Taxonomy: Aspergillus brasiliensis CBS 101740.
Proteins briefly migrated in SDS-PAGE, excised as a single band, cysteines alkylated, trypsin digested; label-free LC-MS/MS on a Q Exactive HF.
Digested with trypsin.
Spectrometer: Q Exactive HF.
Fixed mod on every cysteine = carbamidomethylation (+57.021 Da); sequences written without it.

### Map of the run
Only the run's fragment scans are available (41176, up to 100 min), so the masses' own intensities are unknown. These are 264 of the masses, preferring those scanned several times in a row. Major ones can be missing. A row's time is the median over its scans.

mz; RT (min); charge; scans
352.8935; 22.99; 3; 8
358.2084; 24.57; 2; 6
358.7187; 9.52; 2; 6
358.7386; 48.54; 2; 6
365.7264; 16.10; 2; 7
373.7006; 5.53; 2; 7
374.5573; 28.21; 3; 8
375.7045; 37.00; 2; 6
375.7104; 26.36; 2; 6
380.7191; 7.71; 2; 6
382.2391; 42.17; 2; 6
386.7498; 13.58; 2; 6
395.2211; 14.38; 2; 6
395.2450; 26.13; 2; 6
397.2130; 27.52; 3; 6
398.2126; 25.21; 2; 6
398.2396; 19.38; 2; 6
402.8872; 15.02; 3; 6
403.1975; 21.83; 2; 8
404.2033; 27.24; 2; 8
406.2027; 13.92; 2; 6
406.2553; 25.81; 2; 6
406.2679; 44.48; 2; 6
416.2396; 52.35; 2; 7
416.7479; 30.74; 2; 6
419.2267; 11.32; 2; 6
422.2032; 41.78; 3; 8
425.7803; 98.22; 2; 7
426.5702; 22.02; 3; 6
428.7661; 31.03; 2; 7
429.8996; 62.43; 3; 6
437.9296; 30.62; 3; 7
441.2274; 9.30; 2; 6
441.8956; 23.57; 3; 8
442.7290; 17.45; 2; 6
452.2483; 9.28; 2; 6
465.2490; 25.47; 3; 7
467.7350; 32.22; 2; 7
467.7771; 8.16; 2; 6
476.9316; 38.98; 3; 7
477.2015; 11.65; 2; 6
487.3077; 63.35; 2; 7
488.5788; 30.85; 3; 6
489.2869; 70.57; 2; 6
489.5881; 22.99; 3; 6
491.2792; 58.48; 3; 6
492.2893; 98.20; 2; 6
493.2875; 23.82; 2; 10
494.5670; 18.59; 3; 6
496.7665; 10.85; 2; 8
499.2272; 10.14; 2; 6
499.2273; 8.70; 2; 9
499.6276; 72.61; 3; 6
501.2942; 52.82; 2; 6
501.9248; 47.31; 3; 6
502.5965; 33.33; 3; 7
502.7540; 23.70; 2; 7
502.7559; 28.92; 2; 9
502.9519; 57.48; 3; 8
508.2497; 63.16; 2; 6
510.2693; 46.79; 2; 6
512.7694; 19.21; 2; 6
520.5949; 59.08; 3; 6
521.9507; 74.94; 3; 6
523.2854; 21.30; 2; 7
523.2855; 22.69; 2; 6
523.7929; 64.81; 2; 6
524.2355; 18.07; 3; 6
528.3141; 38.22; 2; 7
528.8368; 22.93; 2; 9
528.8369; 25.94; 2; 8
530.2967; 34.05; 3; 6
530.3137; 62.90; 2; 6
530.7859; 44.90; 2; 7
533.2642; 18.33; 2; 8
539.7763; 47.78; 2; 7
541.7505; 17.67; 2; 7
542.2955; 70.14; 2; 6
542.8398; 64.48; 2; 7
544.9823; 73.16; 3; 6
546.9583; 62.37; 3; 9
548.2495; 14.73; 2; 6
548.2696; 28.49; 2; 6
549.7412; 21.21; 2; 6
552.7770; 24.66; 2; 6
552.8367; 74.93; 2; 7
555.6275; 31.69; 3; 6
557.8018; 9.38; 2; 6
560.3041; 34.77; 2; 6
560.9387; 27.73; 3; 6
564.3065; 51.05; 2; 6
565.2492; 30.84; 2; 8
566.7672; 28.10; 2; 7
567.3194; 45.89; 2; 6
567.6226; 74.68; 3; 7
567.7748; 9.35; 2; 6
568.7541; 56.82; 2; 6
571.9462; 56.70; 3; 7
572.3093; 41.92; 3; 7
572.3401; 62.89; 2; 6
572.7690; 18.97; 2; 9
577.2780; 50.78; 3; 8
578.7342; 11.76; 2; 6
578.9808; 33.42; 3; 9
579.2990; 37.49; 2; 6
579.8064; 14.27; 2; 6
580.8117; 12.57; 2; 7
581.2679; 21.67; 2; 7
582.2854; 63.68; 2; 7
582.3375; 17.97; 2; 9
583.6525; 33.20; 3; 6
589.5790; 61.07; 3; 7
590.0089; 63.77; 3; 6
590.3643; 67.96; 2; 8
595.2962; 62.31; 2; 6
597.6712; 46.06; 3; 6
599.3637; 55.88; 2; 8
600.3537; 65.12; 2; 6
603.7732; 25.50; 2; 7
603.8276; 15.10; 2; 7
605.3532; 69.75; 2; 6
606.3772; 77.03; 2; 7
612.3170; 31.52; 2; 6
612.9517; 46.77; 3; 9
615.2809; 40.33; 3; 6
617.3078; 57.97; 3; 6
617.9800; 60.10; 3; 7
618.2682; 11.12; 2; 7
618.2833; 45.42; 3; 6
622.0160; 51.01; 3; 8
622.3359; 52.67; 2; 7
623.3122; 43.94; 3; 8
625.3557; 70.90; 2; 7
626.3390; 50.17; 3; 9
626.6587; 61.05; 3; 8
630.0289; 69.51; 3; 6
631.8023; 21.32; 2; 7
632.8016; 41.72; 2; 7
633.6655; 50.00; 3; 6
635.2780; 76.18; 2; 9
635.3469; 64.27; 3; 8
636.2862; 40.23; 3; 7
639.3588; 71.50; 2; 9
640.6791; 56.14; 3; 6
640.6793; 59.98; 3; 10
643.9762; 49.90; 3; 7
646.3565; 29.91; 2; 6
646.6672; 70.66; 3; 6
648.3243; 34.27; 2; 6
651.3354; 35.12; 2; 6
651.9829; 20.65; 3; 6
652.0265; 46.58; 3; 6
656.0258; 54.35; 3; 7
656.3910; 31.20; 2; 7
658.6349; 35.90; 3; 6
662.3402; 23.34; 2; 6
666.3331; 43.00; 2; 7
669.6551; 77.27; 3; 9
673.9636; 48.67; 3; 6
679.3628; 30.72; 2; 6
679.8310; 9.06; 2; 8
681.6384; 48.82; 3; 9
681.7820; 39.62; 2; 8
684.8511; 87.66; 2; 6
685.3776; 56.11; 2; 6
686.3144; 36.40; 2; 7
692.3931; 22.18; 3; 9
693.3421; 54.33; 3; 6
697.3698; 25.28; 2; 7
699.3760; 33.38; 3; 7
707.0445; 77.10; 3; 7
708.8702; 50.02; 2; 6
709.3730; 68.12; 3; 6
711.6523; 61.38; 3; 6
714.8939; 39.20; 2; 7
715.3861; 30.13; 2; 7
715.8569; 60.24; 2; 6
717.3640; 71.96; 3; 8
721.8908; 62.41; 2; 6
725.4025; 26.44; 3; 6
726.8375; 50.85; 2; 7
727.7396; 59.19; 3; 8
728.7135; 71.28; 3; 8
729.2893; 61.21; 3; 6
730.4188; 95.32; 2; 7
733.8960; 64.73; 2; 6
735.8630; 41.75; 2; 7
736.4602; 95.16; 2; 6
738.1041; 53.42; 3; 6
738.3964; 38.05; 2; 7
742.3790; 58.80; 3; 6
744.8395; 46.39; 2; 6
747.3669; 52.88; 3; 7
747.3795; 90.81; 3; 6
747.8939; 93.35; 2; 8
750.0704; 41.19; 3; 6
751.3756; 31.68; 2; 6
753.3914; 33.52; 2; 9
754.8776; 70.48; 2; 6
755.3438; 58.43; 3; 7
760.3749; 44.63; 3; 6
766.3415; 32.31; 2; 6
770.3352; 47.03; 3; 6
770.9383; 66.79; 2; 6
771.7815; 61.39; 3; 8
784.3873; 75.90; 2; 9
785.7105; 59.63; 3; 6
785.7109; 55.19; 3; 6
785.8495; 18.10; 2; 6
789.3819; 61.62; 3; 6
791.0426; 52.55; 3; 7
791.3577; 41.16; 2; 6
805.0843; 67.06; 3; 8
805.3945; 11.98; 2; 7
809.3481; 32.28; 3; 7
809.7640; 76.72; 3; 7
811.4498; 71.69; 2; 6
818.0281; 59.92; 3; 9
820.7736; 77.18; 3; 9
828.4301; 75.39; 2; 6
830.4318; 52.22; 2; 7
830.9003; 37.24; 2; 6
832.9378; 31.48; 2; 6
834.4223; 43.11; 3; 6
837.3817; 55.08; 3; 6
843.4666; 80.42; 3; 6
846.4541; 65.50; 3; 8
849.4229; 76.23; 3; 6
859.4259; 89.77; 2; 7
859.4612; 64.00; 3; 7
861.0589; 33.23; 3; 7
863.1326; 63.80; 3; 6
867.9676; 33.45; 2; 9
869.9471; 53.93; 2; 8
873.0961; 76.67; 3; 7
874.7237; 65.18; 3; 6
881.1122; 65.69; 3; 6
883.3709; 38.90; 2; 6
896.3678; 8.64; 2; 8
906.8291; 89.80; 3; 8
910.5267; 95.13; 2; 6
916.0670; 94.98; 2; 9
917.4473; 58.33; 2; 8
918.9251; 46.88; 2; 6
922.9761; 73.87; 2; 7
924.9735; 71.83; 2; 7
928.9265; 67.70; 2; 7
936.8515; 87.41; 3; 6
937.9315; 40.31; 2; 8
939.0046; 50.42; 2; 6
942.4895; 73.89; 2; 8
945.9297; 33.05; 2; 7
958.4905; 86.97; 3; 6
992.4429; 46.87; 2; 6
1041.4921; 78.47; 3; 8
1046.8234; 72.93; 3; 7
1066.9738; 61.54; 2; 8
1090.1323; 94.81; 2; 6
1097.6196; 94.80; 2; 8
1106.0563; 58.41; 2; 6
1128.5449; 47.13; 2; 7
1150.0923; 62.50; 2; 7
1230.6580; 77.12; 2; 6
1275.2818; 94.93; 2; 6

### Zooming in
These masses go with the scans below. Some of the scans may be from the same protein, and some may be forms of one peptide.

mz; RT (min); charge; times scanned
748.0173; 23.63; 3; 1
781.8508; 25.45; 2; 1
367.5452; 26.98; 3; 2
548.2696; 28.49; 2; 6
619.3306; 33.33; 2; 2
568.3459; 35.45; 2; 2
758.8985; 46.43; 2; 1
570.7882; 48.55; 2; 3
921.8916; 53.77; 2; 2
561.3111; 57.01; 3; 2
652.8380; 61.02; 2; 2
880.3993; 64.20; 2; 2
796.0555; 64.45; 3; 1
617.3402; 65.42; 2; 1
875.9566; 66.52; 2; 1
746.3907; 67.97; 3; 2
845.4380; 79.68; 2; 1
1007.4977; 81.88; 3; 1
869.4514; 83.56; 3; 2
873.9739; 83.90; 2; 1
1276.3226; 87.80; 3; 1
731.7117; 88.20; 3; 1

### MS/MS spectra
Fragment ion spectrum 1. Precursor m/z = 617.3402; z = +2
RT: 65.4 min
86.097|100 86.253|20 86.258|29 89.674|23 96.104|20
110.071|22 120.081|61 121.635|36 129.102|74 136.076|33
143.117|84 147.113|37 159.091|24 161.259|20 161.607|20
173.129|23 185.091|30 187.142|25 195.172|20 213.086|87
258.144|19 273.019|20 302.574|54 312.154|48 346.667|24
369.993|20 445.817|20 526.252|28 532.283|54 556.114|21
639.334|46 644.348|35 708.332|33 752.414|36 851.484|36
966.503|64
Fragment assignments:
ion	m/z
y1+ +K	147.113
y4+ +SYE	526.252
y5+ +I	639.334
y6+ +L	752.414
y7+ +V	851.484
y8+ +D	966.503
y9++ +P	532.283
y1-H2O+	129.102
y2-H2O+	258.144
a2+	143.117
int PDV	312.154
Imm-L/I	86.097
Imm-Y	136.076
Sequences that fit:
1) GIPDVLISYEK [almost certain, 99%]

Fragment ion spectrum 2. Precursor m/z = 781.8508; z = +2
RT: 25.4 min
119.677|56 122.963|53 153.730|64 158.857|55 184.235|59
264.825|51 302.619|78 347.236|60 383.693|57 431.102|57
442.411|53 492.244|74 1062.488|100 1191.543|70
Fragment assignments:
ion	m/z
y4+	492.244
y9+	1062.488
y10+ +E	1191.543
Sequences that fit:
1) GGAGEENEDLVTESR [about even, 60%]

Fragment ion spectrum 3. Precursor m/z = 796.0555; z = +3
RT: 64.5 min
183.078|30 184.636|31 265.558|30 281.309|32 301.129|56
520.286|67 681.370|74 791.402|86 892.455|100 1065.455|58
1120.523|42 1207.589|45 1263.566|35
Fragment assignments:
ion	m/z
y4+	520.286
y7+ +GVD	791.402
y8+ +T	892.455
y11+ +SDI	1207.589
b2+ +YH	301.129
b9+	1065.455
Sequences that fit:
1) YHTAAEYTQISDITGVDFPTR as its M+1 isotope [highly likely, 90%]

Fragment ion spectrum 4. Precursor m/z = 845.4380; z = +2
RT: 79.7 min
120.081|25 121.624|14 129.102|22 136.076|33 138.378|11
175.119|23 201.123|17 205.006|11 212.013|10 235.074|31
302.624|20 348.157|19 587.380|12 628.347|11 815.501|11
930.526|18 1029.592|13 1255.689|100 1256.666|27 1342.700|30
Fragment assignments:
ion	m/z
y1+ +R	175.119
y5+	587.380
y7+ +LD	815.501
y8+ +D	930.526
y9+ +V	1029.592
y11+ +PE	1255.689
y11++	628.347
y12+ +S	1342.700
b2+ +M[Oxidation]S	235.074
b3+ +L	348.157
int SL	201.123
Sequences that fit:
1) M[Oxidation]SLSPEVDLDSLIVR [almost certain, 99%]

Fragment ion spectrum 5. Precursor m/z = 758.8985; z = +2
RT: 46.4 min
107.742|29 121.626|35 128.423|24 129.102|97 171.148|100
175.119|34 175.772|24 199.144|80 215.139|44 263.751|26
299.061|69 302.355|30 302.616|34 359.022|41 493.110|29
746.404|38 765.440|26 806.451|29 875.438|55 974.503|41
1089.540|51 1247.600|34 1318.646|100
Fragment assignments:
ion	m/z
y1+ +R	175.119
y6+	746.404
y7+ +E	875.438
y8+ +V	974.503
y9+ +D	1089.540
y11+ +SA	1247.600
y12+ +A	1318.646
b2+ +VV	199.144
a2+	171.148
int LT	215.139
Sequences that fit:
1) VVASADVELTVEER [almost certain, 99%]

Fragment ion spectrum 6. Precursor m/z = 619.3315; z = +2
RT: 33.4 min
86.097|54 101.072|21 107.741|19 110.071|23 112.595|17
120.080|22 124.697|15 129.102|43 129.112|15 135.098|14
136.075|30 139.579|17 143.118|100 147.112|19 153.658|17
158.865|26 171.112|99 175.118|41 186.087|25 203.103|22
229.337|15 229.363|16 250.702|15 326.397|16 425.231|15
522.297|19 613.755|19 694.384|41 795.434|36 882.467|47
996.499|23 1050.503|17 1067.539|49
Fragment assignments:
ion	m/z
y1+ +R	175.118
y4+ +SFI	522.297
y6+ +TA	694.384
y7+ +T	795.434
y8+ +S	882.467
y9+ +N	996.499
y10+ +A	1067.539
b2+ +AV	171.112
y10-NH3+	1050.503
a2+	143.118
int AN	186.087
int TT	203.103
Imm-L/I	86.097
Imm-F	120.080
Imm-R	129.112
Sequences that fit:
1) AVANSTTASFIR [almost certain, 99%]

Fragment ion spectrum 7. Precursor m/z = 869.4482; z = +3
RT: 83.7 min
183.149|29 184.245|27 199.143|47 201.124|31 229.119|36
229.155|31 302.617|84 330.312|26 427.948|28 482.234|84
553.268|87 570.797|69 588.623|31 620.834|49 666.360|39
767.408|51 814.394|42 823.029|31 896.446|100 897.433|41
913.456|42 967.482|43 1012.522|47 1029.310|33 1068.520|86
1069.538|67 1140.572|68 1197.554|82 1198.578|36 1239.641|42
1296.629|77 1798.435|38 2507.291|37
Fragment assignments: nothing assigned
Sequences that fit: unassigned

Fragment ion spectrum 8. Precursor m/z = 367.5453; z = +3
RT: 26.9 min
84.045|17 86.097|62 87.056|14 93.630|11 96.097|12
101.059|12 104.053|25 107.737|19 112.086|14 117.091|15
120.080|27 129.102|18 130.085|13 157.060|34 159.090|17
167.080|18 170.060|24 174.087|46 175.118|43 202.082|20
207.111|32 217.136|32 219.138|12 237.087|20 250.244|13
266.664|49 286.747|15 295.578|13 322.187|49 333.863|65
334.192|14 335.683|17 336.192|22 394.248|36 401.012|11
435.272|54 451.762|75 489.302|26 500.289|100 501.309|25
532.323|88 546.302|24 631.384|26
Fragment assignments:
ion	m/z
y1+ +R	175.118
y2+ +F	322.187
y3+ +I	435.272
y5+ +PV	631.384
y6++ +R	394.248
y7++ +D	451.762
y8++ +P	500.289
y8+++	333.863
Imm-L/I	86.097
Imm-R-NH3	112.086
Imm-F	120.080
Sequences that fit:
1) TPDRPVIFR [almost certain, 99%]

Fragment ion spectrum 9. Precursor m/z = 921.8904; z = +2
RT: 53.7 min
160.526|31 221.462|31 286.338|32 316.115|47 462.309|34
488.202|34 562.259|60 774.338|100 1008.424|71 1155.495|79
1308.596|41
Fragment assignments:
ion	m/z
y5+	562.259
y7+ +PD	774.338
y9+ +SF	1008.424
y10+ +F	1155.495
b5+	488.202
int ADE	316.115
Sequences that fit:
1) TADEAAEFSFPDGDQSR [highly likely, 90%]

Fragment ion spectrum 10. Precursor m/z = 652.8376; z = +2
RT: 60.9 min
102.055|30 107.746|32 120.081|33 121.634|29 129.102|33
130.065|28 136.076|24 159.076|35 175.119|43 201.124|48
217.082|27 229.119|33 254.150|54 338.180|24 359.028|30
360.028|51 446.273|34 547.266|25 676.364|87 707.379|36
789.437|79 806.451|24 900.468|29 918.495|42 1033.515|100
Fragment assignments:
ion	m/z
y1+ +R	175.119
y4+ +SIA	446.273
y6+ +TE	676.364
y7+ +L	789.437
y8+ +E	918.495
y9+ +D	1033.515
b2+ +AS	159.076
y8-H2O+	900.468
b3-H2O+	254.150
int SL	201.124
int ES	217.082
int LD	229.119
Imm-E	102.055
Sequences that fit:
1) ASLDELTESIAR [almost certain, 99%]

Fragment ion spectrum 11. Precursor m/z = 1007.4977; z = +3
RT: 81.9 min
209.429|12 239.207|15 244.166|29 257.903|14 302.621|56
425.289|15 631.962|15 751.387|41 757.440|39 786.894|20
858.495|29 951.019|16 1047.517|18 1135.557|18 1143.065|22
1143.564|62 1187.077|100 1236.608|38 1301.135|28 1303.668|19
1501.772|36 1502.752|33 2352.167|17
Fragment assignments:
ion	m/z
y7+	757.440
y8+ +T	858.495
y12+	1303.668
y14+ +PT	1501.772
y14++	751.387
y15++ +A	786.894
Sequences that fit:
1) AESLN[Deamidated]GCEIFNIVAPTTTQDTPSIELAK [about even, 50%]
2) AESLNGCEIFN[Deamidated]IVAPTTTQDTPSIELAK [less likely, 10%]

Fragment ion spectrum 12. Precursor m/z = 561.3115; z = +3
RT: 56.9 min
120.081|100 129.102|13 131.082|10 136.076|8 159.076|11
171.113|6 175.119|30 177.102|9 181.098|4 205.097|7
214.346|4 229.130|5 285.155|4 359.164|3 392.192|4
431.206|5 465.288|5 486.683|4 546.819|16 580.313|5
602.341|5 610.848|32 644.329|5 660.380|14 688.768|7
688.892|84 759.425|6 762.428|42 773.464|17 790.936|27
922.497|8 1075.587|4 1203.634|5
Fragment assignments:
ion	m/z
y1+ +R	175.119
y6+	773.464
y7++ +R	465.288
y8++ +Y	546.819
y9++ +Q	610.848
y10++ +V	660.380
y11++ +G	688.892
y12++ +F	762.428
y13++ +G	790.936
b2+ +TG	159.076
y9-NH3++	602.341
a2+	131.082
int GF-CO	177.102
int GF	205.097
int GVQ	285.155
Imm-F	120.081
Imm-Y	136.076
Sequences that fit:
1) TGFGVQYRPQLFIR [almost certain, 99%]

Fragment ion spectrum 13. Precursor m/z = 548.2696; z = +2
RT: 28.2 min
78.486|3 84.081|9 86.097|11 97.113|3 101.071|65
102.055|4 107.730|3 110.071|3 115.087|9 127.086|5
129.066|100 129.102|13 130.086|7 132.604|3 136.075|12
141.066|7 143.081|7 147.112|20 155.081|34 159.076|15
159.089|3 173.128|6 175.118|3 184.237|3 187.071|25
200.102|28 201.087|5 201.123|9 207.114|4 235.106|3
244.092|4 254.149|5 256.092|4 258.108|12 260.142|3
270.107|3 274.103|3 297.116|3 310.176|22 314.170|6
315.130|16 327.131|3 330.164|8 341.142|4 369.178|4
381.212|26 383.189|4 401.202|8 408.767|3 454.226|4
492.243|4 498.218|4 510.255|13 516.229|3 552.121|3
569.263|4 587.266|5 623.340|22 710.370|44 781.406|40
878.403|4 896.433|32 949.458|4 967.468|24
Fragment assignments:
ion	m/z
y1+ +K	147.112
y2+ +Y	310.176
y3+ +A	381.212
y4+ +E	510.255
y5+ +L	623.340
y6+ +S	710.370
y7+ +A	781.406
y8+ +D	896.433
y9+ +A	967.468
b2+ +GA	129.066
b3+ +A	200.102
b4+ +D	315.130
y1-H2O+	129.102
y1-NH3+	130.086
y4-H2O+	492.243
y9-H2O+	949.458
b4-H2O+	297.116
a2+	101.071
int AA-CO	115.087
int AS-H2O	141.066
int AA	143.081
int AS	159.076
int SL-CO	173.128
int AD	187.071
int EA	201.087
int SL	201.123
int AY-CO	207.114
int AY	235.106
int DAS-H2O	256.092
int AAD	258.108
int DAS	274.103
int LEA	314.170
int SLE	330.164
int ASLE	401.202
Imm-K-NH3	84.081
Imm-L/I	86.097
Imm-E	102.055
Imm-Y	136.075
Sequences that fit:
1) GAADASLEAYK [almost certain, 99%]

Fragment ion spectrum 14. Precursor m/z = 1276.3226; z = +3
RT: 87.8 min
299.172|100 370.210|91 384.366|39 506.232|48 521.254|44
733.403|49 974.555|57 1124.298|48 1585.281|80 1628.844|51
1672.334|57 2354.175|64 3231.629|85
Fragment assignments:
ion	m/z
y5+	521.254
y7+ +VI	733.403
y10+ +GAI	974.555
y29++	1585.281
y31++ +SS	1672.334
b3+ +ALN	299.172
b4+ +A	370.210
Sequences that fit:
1) ALNALSSPLFEELN[Deamidated]DALTTYDTDKDIGAIVITGSEK as its M+1 isotope [less likely, 30%]
2) ALNALSSPLFEELNDALTTYDTDKDIGAIVITGSEK as its M+2 isotope [less likely, 30%]

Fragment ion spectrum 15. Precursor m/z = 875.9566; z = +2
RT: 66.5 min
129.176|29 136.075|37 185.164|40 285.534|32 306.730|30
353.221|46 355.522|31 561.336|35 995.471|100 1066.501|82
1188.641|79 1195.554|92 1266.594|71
Fragment assignments:
ion	m/z
y9+	995.471
y10+ +A	1066.501
y11+ +E	1195.554
y12+ +A	1266.594
b4-H2O+	353.221
a2+	185.164
Imm-Y	136.075
Sequences that fit:
1) IVSALAEAGGSLEDVYR as its M+1 isotope [highly likely, 90%]

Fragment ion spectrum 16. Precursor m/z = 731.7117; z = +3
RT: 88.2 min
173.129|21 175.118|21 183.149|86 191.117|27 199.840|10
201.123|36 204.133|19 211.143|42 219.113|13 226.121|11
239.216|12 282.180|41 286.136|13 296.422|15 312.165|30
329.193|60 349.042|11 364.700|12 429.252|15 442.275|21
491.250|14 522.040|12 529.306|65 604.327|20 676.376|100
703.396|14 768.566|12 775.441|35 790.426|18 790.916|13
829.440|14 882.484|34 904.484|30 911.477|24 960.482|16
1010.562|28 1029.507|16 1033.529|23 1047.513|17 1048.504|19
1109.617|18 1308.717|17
Fragment assignments:
ion	m/z
y1+ +R	175.118
y3+ +PG	329.193
y4+ +I	442.275
y5+ +S	529.306
y6+ +F	676.376
y7+ +V	775.441
y8+ +E	904.484
y9+ +E	1033.529
b7+	829.440
b8+ +M	960.482
b9+ +S	1047.513
y3-NH3+	312.165
b9-H2O+	1029.507
a2+	201.123
int IP-CO	183.149
int IP	211.143
Sequences that fit:
1) DLDKPFLMSIEEVFSIPGR [almost certain, 99%]
Probably mixed in: FAPIALGDVAQVVAHVLTGEGK (3+, m/z 731.41): y2+ 204.133, b2+ 219.113, y6+ 604.327, y7+ 703.396, y10+ 1010.562, y13+ 1308.717

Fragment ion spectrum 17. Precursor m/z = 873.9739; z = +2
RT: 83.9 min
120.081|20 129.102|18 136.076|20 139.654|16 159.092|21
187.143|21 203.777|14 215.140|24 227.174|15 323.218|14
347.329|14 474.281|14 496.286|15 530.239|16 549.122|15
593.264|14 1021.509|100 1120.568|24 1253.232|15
Fragment assignments:
ion	m/z
y8+	1021.509
y9+ +V	1120.568
b2+ +TL	215.140
y1-H2O+	129.102
b5-H2O+	496.286
a2+	187.143
int LL	227.174
Imm-F	120.081
Sequences that fit:
1) TLLDALVPFCTQLQK [about even, 60%]

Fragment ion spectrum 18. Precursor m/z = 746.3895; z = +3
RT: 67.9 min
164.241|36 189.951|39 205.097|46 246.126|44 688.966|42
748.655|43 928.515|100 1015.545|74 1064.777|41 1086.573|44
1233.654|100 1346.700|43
Fragment assignments:
ion	m/z
y8+	928.515
y9+ +S	1015.545
y10+ +A	1086.573
y11+ +F	1233.654
b2+ +GF	205.097
Sequences that fit:
1) GFLDASAAGTIFASPSAEQIRK [about even, 60%]

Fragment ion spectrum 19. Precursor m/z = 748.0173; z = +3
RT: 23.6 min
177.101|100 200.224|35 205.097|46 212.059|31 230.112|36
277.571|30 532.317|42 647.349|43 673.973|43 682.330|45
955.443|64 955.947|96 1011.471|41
Fragment assignments:
ion	m/z
y4+	532.317
y5+ +D	647.349
y12++	682.330
y17++	955.443
b2+ +GF	205.097
a2+	177.101
int QT	230.112
y17++ isotope	955.947
Sequences that fit:
1) GFQTDDSKSGPQEAFDKTQR [highly likely, 90%]

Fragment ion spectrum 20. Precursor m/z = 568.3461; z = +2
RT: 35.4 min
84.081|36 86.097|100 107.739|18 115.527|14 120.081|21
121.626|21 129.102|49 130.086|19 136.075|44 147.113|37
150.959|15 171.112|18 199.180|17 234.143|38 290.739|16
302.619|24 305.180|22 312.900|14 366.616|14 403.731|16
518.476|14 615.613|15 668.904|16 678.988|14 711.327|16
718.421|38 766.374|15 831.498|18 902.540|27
Fragment assignments:
ion	m/z
y1+ +K	147.113
y2+ +S	234.143
y3+ +A	305.180
b6+	718.421
b7+ +I	831.498
b8+ +A	902.540
y1-H2O+	129.102
y1-NH3+	130.086
Imm-K-NH3	84.081
Imm-L/I	86.097
Imm-F	120.081
Sequences that fit:
1) RLIFSTIASK [highly likely, 90%]

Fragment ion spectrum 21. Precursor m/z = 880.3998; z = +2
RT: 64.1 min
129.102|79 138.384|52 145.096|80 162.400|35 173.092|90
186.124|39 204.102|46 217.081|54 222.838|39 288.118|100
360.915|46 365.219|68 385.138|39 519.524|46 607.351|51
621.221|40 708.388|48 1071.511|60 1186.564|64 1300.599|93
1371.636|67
Fragment assignments:
ion	m/z
y3+ +AFK	365.219
y5+ +LE	607.351
y6+ +T	708.388
y10+	1186.564
y11+ +N	1300.599
y12+ +A	1371.636
b2+ +TA	173.092
b3+ +D	288.118
y1-H2O+	129.102
a2+	145.096
int DT	217.081
Sequences that fit:
1) TADTANDYEATLEAFK [highly likely, 90%]

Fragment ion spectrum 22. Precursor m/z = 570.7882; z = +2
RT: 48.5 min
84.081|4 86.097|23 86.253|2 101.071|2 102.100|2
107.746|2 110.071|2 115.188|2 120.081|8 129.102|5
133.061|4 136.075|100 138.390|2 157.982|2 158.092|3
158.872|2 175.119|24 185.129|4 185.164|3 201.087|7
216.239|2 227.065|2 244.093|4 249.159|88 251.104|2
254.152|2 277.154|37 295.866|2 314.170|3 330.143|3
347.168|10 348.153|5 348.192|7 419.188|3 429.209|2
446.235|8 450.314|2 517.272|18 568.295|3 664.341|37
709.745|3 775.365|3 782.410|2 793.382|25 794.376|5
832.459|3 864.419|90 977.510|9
Fragment assignments:
ion	m/z
y1+ +R	175.119
y3+ +GD	347.168
y4+ +V	446.235
y5+ +A	517.272
y6+ +F	664.341
y7+ +E	793.382
y8+ +A	864.419
y9+ +L	977.510
b2+ +YL	277.154
b3+ +A	348.192
y1-NH3+	158.092
y3-NH3+	330.143
y4-NH3+	429.209
y7-H2O+	775.365
a2+	249.159
int LA	185.129
int AE	201.087
int LAE	314.170
int AEF	348.153
int AEFA	419.188
Imm-L/I	86.097
Imm-F	120.081
Imm-Y	136.075
Sequences that fit:
1) YLAEFAVGDR [almost certain, 99%]

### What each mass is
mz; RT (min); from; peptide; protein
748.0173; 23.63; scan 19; GFQTDDSKSGPQEAFDKTQR; Chaperone/heat shock protein Hsp12 (A0A1L9UNC0)
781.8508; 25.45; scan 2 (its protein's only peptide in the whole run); GGAGEENEDLVTESR (uncertain); RanBD1 domain-containing protein (A0A1L9UNM4), if the peptide is right (rests on one peptide)
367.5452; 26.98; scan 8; TPDRPVIFR; Uncharacterized protein (A0A1L9UDM2)
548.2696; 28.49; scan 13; GAADASLEAYK; 14-3-3 domain-containing protein (A0A1L9UM95)
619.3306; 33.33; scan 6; AVANSTTASFIR; 26S proteasome regulatory subunit 6B homolog (A0A1L9UWL8)
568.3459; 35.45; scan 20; RLIFSTIASK; 26S proteasome regulatory subunit 6B homolog (A0A1L9UWL8)
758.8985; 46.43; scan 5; VVASADVELTVEER; 14-3-3 domain-containing protein (A0A1L9UM95)
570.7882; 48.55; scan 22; YLAEFAVGDR; 14-3-3 domain-containing protein (A0A1L9UM95)
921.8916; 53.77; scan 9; TADEAAEFSFPDGDQSR; Elongation factor Tu (A0A1L9UQ07)
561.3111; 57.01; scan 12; TGFGVQYRPQLFIR; Elongation factor Tu (A0A1L9UQ07)
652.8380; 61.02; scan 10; ASLDELTESIAR; Uncharacterized protein (A0A1L9UDM2)
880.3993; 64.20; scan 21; TADTANDYEATLEAFK; NAD-dependent epimerase/dehydratase domain-containing protein (A0A1L9US23)
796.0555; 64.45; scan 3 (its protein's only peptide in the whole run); YHTAAEYTQISDITGVDFPTR as its M+1 isotope; NADH:ubiquinone oxidoreductase 30kDa subunit domain-containing protein (A0A1L9V1Z9) (rests on one peptide)
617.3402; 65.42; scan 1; GIPDVLISYEK; Uncharacterized protein (A0A1L9UDM2)
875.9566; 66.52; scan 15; IVSALAEAGGSLEDVYR as its M+1 isotope; Dihydroxyacetone kinase (A0A1L9V059)
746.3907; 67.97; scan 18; GFLDASAAGTIFASPSAEQIRK (uncertain); Dihydroxyacetone kinase (A0A1L9V059), if the peptide is right
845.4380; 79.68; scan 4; M[Oxidation]SLSPEVDLDSLIVR; 26S proteasome regulatory subunit 6B homolog (A0A1L9UWL8)
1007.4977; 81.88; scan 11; AESLN[Deamidated]GCEIFNIVAPTTTQDTPSIELAK (only a guess); NAD-dependent epimerase/dehydratase domain-containing protein (A0A1L9US23), if the peptide is right
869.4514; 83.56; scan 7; unlabelled; -
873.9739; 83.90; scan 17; TLLDALVPFCTQLQK (uncertain); Dihydroxyacetone kinase (A0A1L9V059), if the peptide is right
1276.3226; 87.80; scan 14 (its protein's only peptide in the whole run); ALNALSSPLFEELN[Deamidated]DALTTYDTDKDIGAIVITGSEK as its M+1 isotope (only a guess); Probable enoyl-CoA hydratase, mitochondrial (A0A1L9UXR2), if the peptide is right (rests on one peptide)
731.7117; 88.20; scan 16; DLDKPFLMSIEEVFSIPGR; Elongation factor Tu (A0A1L9UQ07)

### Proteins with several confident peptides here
- Scans 1, 8 and 10: 3 peptides of Uncharacterized protein (ASPBRDRAFT_129606, A0A1L9UDM2). These scans cover residues 159-170, 383-391 and 472-482 of its 691 residues.
- Scans 4, 6 and 20: 3 peptides of 26S proteasome regulatory subunit 6B homolog (ASPBRDRAFT_51768, A0A1L9UWL8). These scans cover residues 219-230 and 344-368 of its 486 residues.
- Scans 5, 13 and 22: 3 peptides of 14-3-3 domain-containing protein (ASPBRDRAFT_123840, A0A1L9UM95). These scans cover residues 28-41, 130-139 and 142-152 of its 260 residues.
- Scans 9, 12 and 16: 3 peptides of Elongation factor Tu (ASPBRDRAFT_122169, A0A1L9UQ07). These scans cover residues 248-266 and 364-394 of its 439 residues.